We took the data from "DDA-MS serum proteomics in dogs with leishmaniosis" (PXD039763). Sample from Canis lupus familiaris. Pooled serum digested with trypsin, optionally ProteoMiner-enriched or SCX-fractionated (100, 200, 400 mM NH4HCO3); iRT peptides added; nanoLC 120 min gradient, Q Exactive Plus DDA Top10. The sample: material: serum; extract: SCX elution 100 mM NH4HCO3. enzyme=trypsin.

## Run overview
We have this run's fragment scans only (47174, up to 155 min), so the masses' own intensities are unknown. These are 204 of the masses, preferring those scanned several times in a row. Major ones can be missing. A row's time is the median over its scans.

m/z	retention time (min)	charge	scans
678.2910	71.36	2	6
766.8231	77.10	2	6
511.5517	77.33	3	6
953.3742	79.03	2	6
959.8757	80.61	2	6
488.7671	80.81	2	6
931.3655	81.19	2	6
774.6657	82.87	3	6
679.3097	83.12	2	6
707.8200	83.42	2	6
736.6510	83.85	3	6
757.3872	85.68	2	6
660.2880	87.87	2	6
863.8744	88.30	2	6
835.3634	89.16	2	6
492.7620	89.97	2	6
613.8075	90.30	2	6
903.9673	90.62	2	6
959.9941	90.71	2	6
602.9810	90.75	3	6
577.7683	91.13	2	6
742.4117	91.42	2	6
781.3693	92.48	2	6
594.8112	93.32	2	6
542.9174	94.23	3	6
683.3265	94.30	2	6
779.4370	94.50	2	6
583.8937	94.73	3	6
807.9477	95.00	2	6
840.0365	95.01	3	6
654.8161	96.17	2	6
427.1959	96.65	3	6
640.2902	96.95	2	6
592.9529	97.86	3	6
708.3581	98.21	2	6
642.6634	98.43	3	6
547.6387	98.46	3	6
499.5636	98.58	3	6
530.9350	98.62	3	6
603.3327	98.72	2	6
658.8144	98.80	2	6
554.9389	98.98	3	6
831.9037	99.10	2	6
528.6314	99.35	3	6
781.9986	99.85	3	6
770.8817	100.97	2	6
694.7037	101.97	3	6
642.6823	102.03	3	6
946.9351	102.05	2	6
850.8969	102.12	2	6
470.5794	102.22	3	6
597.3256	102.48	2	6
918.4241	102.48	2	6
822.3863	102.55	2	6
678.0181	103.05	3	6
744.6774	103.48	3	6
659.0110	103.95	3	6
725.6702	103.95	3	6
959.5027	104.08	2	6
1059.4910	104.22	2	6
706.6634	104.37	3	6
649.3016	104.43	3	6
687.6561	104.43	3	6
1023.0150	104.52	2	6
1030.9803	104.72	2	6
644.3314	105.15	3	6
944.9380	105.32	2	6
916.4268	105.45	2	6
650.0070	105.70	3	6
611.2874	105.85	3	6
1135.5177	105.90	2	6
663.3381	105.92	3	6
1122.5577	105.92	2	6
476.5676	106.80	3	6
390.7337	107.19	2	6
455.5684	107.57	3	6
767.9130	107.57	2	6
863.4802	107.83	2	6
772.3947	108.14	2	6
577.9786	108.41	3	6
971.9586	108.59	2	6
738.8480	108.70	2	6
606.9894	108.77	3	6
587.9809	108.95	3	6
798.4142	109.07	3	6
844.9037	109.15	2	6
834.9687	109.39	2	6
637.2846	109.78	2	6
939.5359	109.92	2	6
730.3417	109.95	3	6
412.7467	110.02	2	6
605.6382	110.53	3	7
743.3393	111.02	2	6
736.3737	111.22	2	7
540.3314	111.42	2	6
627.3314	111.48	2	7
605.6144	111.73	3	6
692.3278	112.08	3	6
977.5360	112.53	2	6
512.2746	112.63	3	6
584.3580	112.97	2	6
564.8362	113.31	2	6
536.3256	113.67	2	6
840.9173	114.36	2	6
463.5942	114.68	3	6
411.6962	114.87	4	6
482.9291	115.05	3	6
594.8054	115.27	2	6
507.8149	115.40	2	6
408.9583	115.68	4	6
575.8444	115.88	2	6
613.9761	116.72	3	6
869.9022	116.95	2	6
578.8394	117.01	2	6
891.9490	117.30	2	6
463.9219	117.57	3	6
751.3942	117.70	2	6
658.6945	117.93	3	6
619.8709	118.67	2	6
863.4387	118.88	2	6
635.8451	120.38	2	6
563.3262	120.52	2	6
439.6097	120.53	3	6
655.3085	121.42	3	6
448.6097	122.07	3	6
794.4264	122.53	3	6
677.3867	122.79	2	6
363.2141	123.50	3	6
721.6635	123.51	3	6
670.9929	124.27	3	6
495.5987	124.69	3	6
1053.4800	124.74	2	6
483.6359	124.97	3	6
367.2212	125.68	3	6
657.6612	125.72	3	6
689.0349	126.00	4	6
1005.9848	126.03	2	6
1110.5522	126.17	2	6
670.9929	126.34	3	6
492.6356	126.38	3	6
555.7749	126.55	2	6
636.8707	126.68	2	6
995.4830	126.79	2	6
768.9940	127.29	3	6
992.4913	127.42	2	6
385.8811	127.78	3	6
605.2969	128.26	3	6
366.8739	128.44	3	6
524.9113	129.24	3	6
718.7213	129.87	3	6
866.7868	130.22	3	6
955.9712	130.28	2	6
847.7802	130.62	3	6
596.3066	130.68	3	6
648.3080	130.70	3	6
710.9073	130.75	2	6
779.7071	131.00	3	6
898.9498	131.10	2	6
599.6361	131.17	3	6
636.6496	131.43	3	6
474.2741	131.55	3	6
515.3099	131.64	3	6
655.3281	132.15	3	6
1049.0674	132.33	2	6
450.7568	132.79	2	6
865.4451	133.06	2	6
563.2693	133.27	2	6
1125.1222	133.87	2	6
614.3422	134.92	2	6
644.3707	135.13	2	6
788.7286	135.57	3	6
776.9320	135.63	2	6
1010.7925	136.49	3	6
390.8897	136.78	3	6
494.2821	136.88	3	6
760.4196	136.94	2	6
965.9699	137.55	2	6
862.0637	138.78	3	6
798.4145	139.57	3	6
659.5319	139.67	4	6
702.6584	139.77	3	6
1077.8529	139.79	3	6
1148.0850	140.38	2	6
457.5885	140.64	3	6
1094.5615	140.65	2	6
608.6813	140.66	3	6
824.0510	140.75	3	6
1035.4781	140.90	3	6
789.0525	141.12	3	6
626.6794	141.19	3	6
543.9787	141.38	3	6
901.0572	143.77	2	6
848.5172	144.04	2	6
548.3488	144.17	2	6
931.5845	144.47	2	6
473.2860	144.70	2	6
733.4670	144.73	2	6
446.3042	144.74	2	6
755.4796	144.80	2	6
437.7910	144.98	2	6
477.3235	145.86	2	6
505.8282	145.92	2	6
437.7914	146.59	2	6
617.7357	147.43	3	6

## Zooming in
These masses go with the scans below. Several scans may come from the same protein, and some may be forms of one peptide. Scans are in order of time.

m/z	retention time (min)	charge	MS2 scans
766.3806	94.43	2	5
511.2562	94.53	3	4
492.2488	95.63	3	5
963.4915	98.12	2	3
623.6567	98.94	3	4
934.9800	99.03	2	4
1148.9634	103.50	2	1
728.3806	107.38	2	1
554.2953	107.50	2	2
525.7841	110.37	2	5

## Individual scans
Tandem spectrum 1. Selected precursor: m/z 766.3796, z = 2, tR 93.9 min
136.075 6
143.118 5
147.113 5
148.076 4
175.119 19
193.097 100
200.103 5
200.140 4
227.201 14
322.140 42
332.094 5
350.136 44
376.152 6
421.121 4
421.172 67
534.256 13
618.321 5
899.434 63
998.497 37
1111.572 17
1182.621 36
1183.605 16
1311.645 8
Fragment assignments: y1 +R (175.12), y5 (618.32), y8 +GSH (899.43), y9 +V (998.50), y11 +AL (1182.62), b2 +(+57.02)-YE (350.14), b3 +A (421.17), b4 +L (534.26), a1 (193.10), a2 (322.14), Imm-Y (136.08)
Proposed sequence: (+57.02)-YEALVGSHESNIR
Assignment confidence: 45%
Lower-ranked matches: YE(+57.02)ALVGSHESNIR - 30%
Too few site-determining ions to place the modification firmly.

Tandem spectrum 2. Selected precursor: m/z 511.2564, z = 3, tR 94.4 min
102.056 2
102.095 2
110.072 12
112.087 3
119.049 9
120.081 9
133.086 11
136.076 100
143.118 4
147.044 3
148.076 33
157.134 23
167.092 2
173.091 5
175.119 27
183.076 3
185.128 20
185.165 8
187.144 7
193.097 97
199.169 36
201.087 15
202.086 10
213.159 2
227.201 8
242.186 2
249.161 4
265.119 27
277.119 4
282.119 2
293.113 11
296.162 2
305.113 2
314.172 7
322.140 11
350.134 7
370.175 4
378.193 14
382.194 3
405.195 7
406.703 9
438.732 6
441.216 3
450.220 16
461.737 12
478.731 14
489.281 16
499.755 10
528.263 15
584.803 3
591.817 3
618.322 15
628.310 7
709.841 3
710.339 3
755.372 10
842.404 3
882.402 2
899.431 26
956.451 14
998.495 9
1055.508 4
Fragment assignments: y1 +R (175.12), y4 +SNI (489.28), y5 +E (618.32), y6 +H (755.37), y6²⁺ (378.19), y7 +S (842.40), y8 +G (899.43), y8²⁺ (450.22), y9 +V (998.50), y9²⁺ (499.76), y11²⁺ +AL (591.82), b2 +YE(+57.02) (350.13), y8-NH3 (882.40), y8-H2O²⁺ (441.22), a2 (322.14), int GSH (282.12), Imm-E (102.06), Imm-H (110.07), Imm-R-NH3 (112.09), Imm-Y (136.08)
Proposed sequence: YE(+57.02)ALVGSHESNIR
Assignment confidence: 35%
Lower-ranked matches: (+57.02)-YEALVGSHESNIR - 25%; YEALVGSH(+57.02)ESNIR - 10%
Too few site-determining ions to place the modification firmly.

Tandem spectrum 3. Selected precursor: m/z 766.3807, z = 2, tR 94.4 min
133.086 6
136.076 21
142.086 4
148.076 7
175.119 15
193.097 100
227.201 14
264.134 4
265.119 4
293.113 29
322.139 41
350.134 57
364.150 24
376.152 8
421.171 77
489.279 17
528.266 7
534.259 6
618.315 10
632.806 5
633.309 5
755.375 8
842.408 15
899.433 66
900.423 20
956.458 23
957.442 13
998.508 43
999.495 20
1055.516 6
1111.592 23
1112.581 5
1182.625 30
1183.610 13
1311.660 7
Fragment assignments: y1 +R (175.12), y4 +SNI (489.28), y5 +E (618.32), y6 +H (755.38), y7 +S (842.41), y8 +G (899.43), y9 +V (998.51), y10 +L (1111.59), y11 +A (1182.63), y12 +E (1311.66), b2 +(+57.02)-YE (350.13), b3 +A (421.17), b4 +L (534.26), a1 (193.10), a2 (322.14), Imm-Y (136.08)
Proposed sequence: (+57.02)-YEALVGSHESNIR
Assignment confidence: 75%
Lower-ranked matches: YE(+57.02)ALVGSHESNIR - 10%
Too few site-determining ions to place the modification firmly.

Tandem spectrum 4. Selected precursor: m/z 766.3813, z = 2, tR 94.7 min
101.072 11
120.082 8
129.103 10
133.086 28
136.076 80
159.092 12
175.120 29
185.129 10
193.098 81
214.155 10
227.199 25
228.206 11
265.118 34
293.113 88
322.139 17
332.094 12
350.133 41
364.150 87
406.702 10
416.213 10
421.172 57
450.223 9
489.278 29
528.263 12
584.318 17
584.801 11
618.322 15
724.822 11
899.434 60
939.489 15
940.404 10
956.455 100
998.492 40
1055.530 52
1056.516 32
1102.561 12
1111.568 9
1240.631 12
Fragment assignments: y1 +R (175.12), y4 +SNI (489.28), y5 +E (618.32), y6²⁺ +H(+57.02) (406.70), y7 +S (899.43), y7²⁺ (450.22), y8 +G (956.46), y9 +V (1055.53), y9²⁺ (528.26), y10²⁺ +L (584.80), b2 +YE (293.11), b3 +A (364.15), a2 (265.12), int AL (185.13), Imm-Y (136.08)
Proposed sequence: YEALVGSH(+57.02)ESNIR
Assignment confidence: 75%

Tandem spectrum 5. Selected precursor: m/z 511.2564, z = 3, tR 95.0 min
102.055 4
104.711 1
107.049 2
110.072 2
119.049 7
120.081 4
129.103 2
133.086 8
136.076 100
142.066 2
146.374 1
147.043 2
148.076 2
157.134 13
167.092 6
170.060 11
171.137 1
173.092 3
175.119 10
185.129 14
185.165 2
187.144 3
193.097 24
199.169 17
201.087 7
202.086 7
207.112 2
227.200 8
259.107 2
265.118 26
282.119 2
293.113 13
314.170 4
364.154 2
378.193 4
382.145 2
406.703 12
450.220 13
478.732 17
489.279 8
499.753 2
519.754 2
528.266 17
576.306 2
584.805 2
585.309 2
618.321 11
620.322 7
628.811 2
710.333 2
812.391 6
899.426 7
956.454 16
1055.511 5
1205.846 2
Fragment assignments: y1 +R (175.12), y4 +SNI (489.28), y5 +E (618.32), y6 +H(+57.02) (812.39), y6²⁺ (406.70), y7 +S (899.43), y7²⁺ (450.22), y8 +G (956.45), y8²⁺ (478.73), y9 +V (1055.51), y9²⁺ (528.27), y10²⁺ +L (584.81), y11²⁺ +A (620.32), b2 +YE (293.11), b3 +A (364.15), b5 +LV (576.31), y9-NH3²⁺ (519.75), a2 (265.12), int AL-CO (157.13), int EA-CO (173.09), int AL (185.13), int EA (201.09), int SH(+57.02) (282.12), int EAL (314.17), Imm-E (102.06), Imm-H (110.07), Imm-Y (136.08), y10²⁺ 13C (585.31)
Proposed sequence: YEALVGSH(+57.02)ESNIR
Assignment confidence: 90%

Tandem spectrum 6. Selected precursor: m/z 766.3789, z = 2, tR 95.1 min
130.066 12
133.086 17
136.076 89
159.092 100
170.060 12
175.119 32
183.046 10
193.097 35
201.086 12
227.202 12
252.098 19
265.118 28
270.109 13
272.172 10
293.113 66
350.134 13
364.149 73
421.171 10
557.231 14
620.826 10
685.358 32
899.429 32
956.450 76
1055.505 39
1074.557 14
The same neutral mass as scan 5, at another charge and at about the same time. Shared peaks include scan 5's b2, b3, y1, y7 and y8.
Fragment assignments: y1 +R (175.12), y7 (899.43), y8 +G (956.45), b2 +YE (293.11), b3 +A (364.15), a2 (265.12), int EA (201.09), Imm-Y (136.08)
Proposed sequence: YEALVGSH(+57.02)ESNIR
Assignment confidence: 55%
Lower-ranked matches: YEALVGSHE(+57.02)SNIR - 15%
Too few site-determining ions to place the modification firmly.

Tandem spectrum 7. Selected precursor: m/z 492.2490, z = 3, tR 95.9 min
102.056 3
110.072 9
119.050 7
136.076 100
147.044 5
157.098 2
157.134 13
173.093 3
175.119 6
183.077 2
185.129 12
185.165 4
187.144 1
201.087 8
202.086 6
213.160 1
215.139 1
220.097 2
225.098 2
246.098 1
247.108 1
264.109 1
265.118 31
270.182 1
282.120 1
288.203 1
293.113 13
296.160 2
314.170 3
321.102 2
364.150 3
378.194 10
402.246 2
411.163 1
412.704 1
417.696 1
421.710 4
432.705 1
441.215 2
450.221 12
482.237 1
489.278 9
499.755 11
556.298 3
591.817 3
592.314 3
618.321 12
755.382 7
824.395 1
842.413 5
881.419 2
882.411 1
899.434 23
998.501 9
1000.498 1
Relative to scan 5, the neutral mass is about 57.02 Da lighter. Shared peaks include scan 5's b2, b3, y1, y4 and y5. Shifted by that mass, divided by the ion's charge: scan 5's y6 to 755.38, y6²⁺ to 378.19, y7 to 842.41, y7²⁺ to 421.71, y8 to 899.43.
Fragment assignments: y1 +R (175.12), y2 +I (288.20), y3 +N (402.25), y4 +S (489.28), y5 +E (618.32), y6 +H (755.38), y6²⁺ (378.19), y7 +S (842.41), y7²⁺ (421.71), y8 +G (899.43), y8²⁺ (450.22), y9 +V (998.50), y9²⁺ (499.76), y10²⁺ +L (556.30), y11²⁺ +A (591.82), b2 +YE (293.11), b3 +A (364.15), y7-H2O (824.40), y7-H2O²⁺ (412.70), y8-H2O (881.42), y8-NH3 (882.41), y8-H2O²⁺ (441.22), a2 (265.12), int VG (157.10), int AL-CO (157.13), int EA-CO (173.09), int EA-H2O (183.08), int AL (185.13), int LV-CO (185.17), int EA (201.09), int LV (213.16), int SH (225.10), int GSH-H2O (264.11), int LVG (270.18), int GSH (282.12), int EAL-H2O (296.16), int EAL (314.17), int GSHE (411.16), Imm-E (102.06), Imm-H (110.07), Imm-Y (136.08), y11²⁺ 13C (592.31)
Proposed sequence: YEALVGSHESNIR
Assignment confidence: 99%

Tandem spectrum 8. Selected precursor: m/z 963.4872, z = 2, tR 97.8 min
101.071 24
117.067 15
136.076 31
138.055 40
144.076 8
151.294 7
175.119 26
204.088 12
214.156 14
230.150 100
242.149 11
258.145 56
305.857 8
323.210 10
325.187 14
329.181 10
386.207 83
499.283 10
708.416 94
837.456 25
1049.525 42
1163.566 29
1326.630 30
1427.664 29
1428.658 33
Fragment assignments: y1 +R (175.12), y6 (708.42), y7 +E (837.46), y9 +PD (1049.53), y10 +N (1163.57), y11 +Y (1326.63), y12 +T (1427.66), b2 +(+57.02)-SI (258.15), b3 +Q (386.21), b4 +I (499.28), a1 (117.07), a2 (230.15), int IQ-CO (214.16), int IQ (242.15), Imm-Q (101.07), Imm-Y (136.08), y12 13C (1428.66)
Proposed sequence: (+57.02)-SIQITYNPDEPPKPNR
Assignment confidence: 50%

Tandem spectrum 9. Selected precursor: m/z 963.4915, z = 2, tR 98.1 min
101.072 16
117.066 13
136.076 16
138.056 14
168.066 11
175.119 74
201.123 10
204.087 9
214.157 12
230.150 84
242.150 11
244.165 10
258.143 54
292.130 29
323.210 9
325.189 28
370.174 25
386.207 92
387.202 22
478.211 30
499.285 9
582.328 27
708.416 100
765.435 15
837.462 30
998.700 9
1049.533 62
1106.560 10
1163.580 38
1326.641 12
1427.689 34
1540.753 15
Fragment assignments: y1 +R (175.12), y6 (708.42), y7 +E (837.46), y9 +PD (1049.53), y10 +N (1163.58), y11 +Y (1326.64), y12 +T (1427.69), b2 +(+57.02)-SI (258.14), b3 +Q (386.21), b4 +I (499.29), b13 (1540.75), b5-H2O (582.33), a1 (117.07), a2 (230.15), int IQ-CO (214.16), int IQ (242.15), int PPK (323.21), Imm-Q (101.07), Imm-Y (136.08)
Proposed sequence: (+57.02)-SIQITYNPDEPPKPNR
Assignment confidence: 60%

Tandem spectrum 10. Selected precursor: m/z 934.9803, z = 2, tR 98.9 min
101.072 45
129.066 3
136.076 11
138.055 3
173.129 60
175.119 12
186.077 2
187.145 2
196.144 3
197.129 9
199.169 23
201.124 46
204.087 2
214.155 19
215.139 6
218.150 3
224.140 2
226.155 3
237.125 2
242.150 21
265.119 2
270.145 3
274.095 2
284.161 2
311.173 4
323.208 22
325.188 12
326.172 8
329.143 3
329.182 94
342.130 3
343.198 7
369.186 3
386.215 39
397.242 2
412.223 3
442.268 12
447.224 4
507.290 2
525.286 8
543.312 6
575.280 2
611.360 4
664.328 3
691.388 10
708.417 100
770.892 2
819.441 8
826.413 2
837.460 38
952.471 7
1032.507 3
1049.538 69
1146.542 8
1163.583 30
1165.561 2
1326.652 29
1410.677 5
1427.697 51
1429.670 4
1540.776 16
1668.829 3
Fragment assignments: y1 +R (175.12), y3 +PN (386.22), y5 +PK (611.36), y6 +P (708.42), y7 +E (837.46), y9 +PD (1049.54), y10 +N (1163.58), y11 +Y (1326.65), y12 +T (1427.70), y13 +I (1540.78), y13²⁺ (770.89), y14 +Q (1668.83), b2 +SI (201.12), b3 +Q (329.18), b4 +I (442.27), b5 +T (543.31), b9 (1032.51), y3-NH3 (369.19), y6-NH3 (691.39), y7-H2O (819.44), y12-NH3 (1410.68), y14-NH3²⁺ (826.41), b3-H2O (311.17), a2 (173.13), int IT-CO (187.15), int IT-H2O (197.13), int IQ-CO (214.16), int IT (215.14), int PK (226.16), int TY-CO (237.13), int IQ (242.15), int TY (265.12), int PPK (323.21), int QIT-H2O (325.19), int PDE (342.13), int QIT (343.20), int PDEPPK (664.33), Imm-Q (101.07), Imm-Y (136.08)
Proposed sequence: SIQITYNPDEPPKPNR
Assignment confidence: 99%

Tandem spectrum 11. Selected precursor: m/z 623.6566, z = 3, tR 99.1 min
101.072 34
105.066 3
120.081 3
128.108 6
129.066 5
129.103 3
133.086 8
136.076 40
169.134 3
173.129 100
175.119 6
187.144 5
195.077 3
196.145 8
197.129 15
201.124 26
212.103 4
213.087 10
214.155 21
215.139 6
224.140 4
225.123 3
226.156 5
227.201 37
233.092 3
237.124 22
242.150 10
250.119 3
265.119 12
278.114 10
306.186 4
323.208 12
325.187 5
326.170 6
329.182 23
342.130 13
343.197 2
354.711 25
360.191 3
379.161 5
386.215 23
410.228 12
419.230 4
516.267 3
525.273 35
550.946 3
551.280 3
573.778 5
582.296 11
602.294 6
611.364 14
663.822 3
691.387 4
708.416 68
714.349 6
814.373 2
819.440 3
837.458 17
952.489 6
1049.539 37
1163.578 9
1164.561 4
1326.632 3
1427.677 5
The same neutral mass as scan 10, at another charge and at about the same time. The peaks in common include scan 10's b3, y1, y3, y5, y6, y7, y9 and y10.
Fragment assignments: y1 +R (175.12), y3 +PN (386.22), y5 +PK (611.36), y5²⁺ (306.19), y6 +P (708.42), y6²⁺ (354.71), y7 +E (837.46), y7²⁺ (419.23), y8 +D (952.49), y9 +P (1049.54), y9²⁺ (525.27), y10 +N (1163.58), y10²⁺ (582.30), y11²⁺ +Y (663.82), y12²⁺ +T (714.35), b2 +SI (201.12), b3 +Q (329.18), y6-NH3 (691.39), y7-H2O (819.44), y7-H2O²⁺ (410.23), y9-H2O²⁺ (516.27), y10-NH3²⁺ (573.78), a2 (173.13), int IT-CO (187.14), int IT-H2O (197.13), int NP (212.10), int PD (213.09), int IQ-CO (214.16), int IT (215.14), int PK (226.16), int TY-CO (237.12), int IQ (242.15), int YN-CO (250.12), int TY (265.12), int YN (278.11), int PPK (323.21), int QIT-H2O (325.19), int PDE (342.13), int QIT (343.20), int TYN (379.16), Imm-Q (101.07), Imm-Y (136.08)
Proposed sequence: SIQITYNPDEPPKPNR
Assignment confidence: 99%

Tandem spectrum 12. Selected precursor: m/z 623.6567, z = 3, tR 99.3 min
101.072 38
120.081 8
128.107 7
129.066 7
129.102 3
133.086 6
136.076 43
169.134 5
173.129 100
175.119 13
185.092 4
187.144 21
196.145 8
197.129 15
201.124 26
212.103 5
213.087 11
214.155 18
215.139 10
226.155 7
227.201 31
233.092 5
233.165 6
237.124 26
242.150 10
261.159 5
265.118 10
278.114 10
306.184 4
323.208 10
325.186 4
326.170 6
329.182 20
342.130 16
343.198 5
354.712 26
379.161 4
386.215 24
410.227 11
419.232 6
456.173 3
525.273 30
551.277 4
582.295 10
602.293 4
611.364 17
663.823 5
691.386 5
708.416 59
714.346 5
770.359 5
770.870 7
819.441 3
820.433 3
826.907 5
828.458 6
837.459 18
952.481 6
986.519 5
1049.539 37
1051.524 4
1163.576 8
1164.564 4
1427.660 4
The same precursor as scan 11 and at about the same time. Shared peaks include that scan's y7²⁺, y8, y9, y9²⁺, y10, y10²⁺, y11²⁺ and y12²⁺.
Fragment assignments: y1 +R (175.12), y3 +PN (386.22), y5 +PK (611.36), y5²⁺ (306.18), y6 +P (708.42), y6²⁺ (354.71), y7 +E (837.46), y7²⁺ (419.23), y8 +D (952.48), y9 +P (1049.54), y9²⁺ (525.27), y10 +N (1163.58), y10²⁺ (582.30), y11²⁺ +Y (663.82), y12²⁺ +T (714.35), b2 +SI (201.12), b3 +Q (329.18), y6-NH3 (691.39), y7-H2O (819.44), y7-H2O²⁺ (410.23), a2 (173.13), int PD-CO (185.09), int IT-CO (187.14), int IT-H2O (197.13), int NP (212.10), int PD (213.09), int IQ-CO (214.16), int IT (215.14), int PK (226.16), int TY-CO (237.12), int IQ (242.15), int TY (265.12), int YN (278.11), int PPK (323.21), int QIT-H2O (325.19), int PDE (342.13), int QIT (343.20), int TYN (379.16), int NPDE (456.17), Imm-Q (101.07), Imm-Y (136.08)
Proposed sequence: SIQITYNPDEPPKPNR
Assignment confidence: 99%

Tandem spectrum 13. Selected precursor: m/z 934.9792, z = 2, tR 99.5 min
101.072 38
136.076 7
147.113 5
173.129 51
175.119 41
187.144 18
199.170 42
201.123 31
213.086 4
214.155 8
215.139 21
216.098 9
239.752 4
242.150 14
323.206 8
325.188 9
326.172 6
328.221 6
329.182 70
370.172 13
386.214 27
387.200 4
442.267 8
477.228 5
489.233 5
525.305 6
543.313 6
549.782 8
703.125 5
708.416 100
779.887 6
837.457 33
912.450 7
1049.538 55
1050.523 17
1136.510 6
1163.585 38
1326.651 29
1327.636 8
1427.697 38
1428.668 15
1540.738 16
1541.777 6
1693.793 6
Same precursor as scan 10. The peaks in common include that scan's y1, y3, y6, y7, y9, y10, y11 and y12.
Fragment assignments: y1 +R (175.12), y3 +PN (386.21), y6 +PPK (708.42), y7 +E (837.46), y9 +PD (1049.54), y10 +N (1163.59), y11 +Y (1326.65), y12 +T (1427.70), b2 +SI (201.12), b3 +Q (329.18), b4 +I (442.27), b5 +T (543.31), b5-H2O (525.31), a2 (173.13), int IT-CO (187.14), int PD (213.09), int IQ-CO (214.16), int IT (215.14), int IQ (242.15), int PPK (323.21), Imm-Q (101.07), Imm-Y (136.08)
Proposed sequence: SIQITYNPDEPPKPNR
Assignment confidence: 99%

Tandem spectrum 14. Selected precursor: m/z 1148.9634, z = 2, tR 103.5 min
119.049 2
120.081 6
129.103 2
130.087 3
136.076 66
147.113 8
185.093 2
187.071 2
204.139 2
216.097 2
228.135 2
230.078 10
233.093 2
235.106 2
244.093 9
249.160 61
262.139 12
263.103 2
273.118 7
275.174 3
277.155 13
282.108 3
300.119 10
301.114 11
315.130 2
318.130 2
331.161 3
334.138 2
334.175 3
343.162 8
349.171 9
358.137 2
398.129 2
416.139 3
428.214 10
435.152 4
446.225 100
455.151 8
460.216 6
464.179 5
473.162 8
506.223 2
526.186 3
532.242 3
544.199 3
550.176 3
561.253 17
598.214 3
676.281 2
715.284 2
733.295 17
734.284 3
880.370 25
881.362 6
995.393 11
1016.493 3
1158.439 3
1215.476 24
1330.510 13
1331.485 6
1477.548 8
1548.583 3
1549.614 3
Fragment assignments: y1 +K (147.11), y2 +D (262.14), y3 +S (349.17), y4 +P (446.23), y5 +D (561.25), y6 +D (676.28), y7 +G (733.30), y8 +F (880.37), y9 +D (995.39), y10 +Y (1158.44), y11 +G (1215.48), y12 +D (1330.51), y13 +F (1477.55), y14 +A (1548.58), b2 +YI (277.16), b3 +G (334.18), b5 +GD (506.22), y1-H2O (129.10), y1-NH3 (130.09), y3-H2O (331.16), y4-H2O (428.21), y7-H2O (715.28), a2 (249.16), int PS (185.09), int DA (187.07), int IGG (228.14), int GGD (230.08), int FD-CO (235.11), int GDA (244.09), int FD (263.10), int DPS-H2O (282.11), int DPS (300.12), int GGDA (301.11), int AGDA (315.13), int DAF (334.14), int IGGD (343.16), int DFGD (435.15), Imm-F (120.08), Imm-Y (136.08)
Proposed sequence: YIGGDAGDAFDGYDFGDDPSDK
Assignment confidence: 99%

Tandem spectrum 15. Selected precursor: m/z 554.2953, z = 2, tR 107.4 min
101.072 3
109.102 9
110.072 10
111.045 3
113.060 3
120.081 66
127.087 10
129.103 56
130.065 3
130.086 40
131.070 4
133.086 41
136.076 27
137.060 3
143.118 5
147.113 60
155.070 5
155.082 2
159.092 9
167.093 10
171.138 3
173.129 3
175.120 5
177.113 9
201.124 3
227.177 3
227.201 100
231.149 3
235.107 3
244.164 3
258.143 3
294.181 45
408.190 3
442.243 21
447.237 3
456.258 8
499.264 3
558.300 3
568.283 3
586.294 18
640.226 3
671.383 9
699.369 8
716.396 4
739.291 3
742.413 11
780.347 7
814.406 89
Fragment assignments: y1 +K (147.11), y2 +F (294.18), b3 +(+57.02)-RLD (442.24), b4 +G (499.26), b5 +S (586.29), b6 +L (699.37), b7 +D (814.41), y1-H2O (129.10), y1-NH3 (130.09), b5-H2O (568.28), a5 (558.30), a6 (671.38), int SL-CO (173.13), int SL (201.12), int GSL (258.14), Imm-F (120.08)
Proposed sequence: (+57.02)-RLDGSLDFK
Assignment confidence: 50%
Lower-ranked matches: RLD(+57.02)GSLDFK - 15%
Too few site-determining ions to place the modification firmly.

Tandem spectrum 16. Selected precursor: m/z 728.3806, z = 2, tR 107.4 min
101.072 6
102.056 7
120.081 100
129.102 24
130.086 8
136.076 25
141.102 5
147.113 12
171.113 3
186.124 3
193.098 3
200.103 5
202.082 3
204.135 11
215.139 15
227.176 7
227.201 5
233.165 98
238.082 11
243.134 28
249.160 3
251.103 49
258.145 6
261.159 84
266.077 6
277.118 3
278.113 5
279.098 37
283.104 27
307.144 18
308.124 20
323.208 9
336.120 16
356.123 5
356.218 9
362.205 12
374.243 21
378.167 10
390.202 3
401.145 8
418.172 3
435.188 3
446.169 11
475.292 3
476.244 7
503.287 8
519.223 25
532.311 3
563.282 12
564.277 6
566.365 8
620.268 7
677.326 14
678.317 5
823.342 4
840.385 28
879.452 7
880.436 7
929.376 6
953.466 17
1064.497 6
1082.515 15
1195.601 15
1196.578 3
Fragment assignments: y1 +K (147.11), y3 +SQ (362.21), y4 +N (476.24), y5 +S (563.28), y6 +N (677.33), y7 +Y (840.39), y8 +I (953.47), y9 +E (1082.52), y10 +L (1195.60), b2 +FL (261.16), b3 +L (374.24), b4 +E (503.29), y1-H2O (129.10), y1-NH3 (130.09), y2-NH3 (258.15), y9-H2O (1064.50), a2 (233.17), a4 (475.29), int NS (202.08), int LE-CO (215.14), int LL (227.18), int LE (243.13), int YN (278.11), int LLE (356.22), Imm-Q (101.07), Imm-E (102.06), Imm-F (120.08), Imm-Y (136.08)
Proposed sequence: FLLEIYNSNSQK
Assignment confidence: 99%

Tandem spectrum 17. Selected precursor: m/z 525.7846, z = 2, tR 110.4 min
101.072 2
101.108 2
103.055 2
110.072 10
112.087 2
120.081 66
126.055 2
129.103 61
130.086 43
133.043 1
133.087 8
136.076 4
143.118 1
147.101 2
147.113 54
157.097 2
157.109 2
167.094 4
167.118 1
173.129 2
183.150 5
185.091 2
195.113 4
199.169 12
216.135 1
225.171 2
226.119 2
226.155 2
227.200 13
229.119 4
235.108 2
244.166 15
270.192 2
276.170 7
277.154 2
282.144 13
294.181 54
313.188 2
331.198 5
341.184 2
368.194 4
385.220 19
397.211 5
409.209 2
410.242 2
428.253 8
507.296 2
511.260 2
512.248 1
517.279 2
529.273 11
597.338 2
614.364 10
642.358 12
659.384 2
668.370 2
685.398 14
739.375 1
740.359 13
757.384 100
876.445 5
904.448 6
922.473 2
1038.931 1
Fragment assignments: y1 +K (147.11), y2 +F (294.18), y3 +D (409.21), b2 +RL (270.19), b3 +D (385.22), b5 +GS (529.27), b6 +L (642.36), b7 +D (757.38), b8 +F (904.45), y1-H2O (129.10), y1-NH3 (130.09), y2-H2O (276.17), y2-NH3 (277.15), y8-H2O (876.45), b3-NH3 (368.19), b5-H2O (511.26), b5-NH3 (512.25), b7-H2O (739.38), b7-NH3 (740.36), a6 (614.36), int LD (229.12), Imm-K (101.11), Imm-R-NH3 (112.09), Imm-F (120.08)
Proposed sequence: RLDGSLDFK
Assignment confidence: 99%

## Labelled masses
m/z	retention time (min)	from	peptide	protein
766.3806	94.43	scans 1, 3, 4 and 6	(+57.02)-YEALVGSHESNIR (site uncertain)	FGG
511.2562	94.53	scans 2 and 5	YEALVGSH(+57.02)ESNIR	FGG
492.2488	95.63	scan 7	YEALVGSHESNIR	FGG
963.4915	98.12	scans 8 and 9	(+57.02)-SIQITYNPDEPPKPNR (uncertain)	FGG, if the peptide is right
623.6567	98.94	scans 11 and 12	SIQITYNPDEPPKPNR	FGG
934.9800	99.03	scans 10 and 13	SIQITYNPDEPPKPNR	FGG
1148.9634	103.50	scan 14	YIGGDAGDAFDGYDFGDDPSDK	FGG
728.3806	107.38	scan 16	FLLEIYNSNSQK	FGG
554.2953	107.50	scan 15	(+57.02)-RLDGSLDFK (uncertain)	FGG, if the peptide is right
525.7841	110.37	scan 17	RLDGSLDFK	FGG

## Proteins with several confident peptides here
- Scans 3, 5, 7, 10, 11, 12, 13, 14, 16 and 17: 5 peptides of Fibrinogen gamma chain (FGG, A0A8P0TNR1). These scans cover residues 89-104, 122-146, 223-231 and 307-328 of its 445 residues. Scans 1, 2, 4, 6, 8, 9 and 15 may belong here too.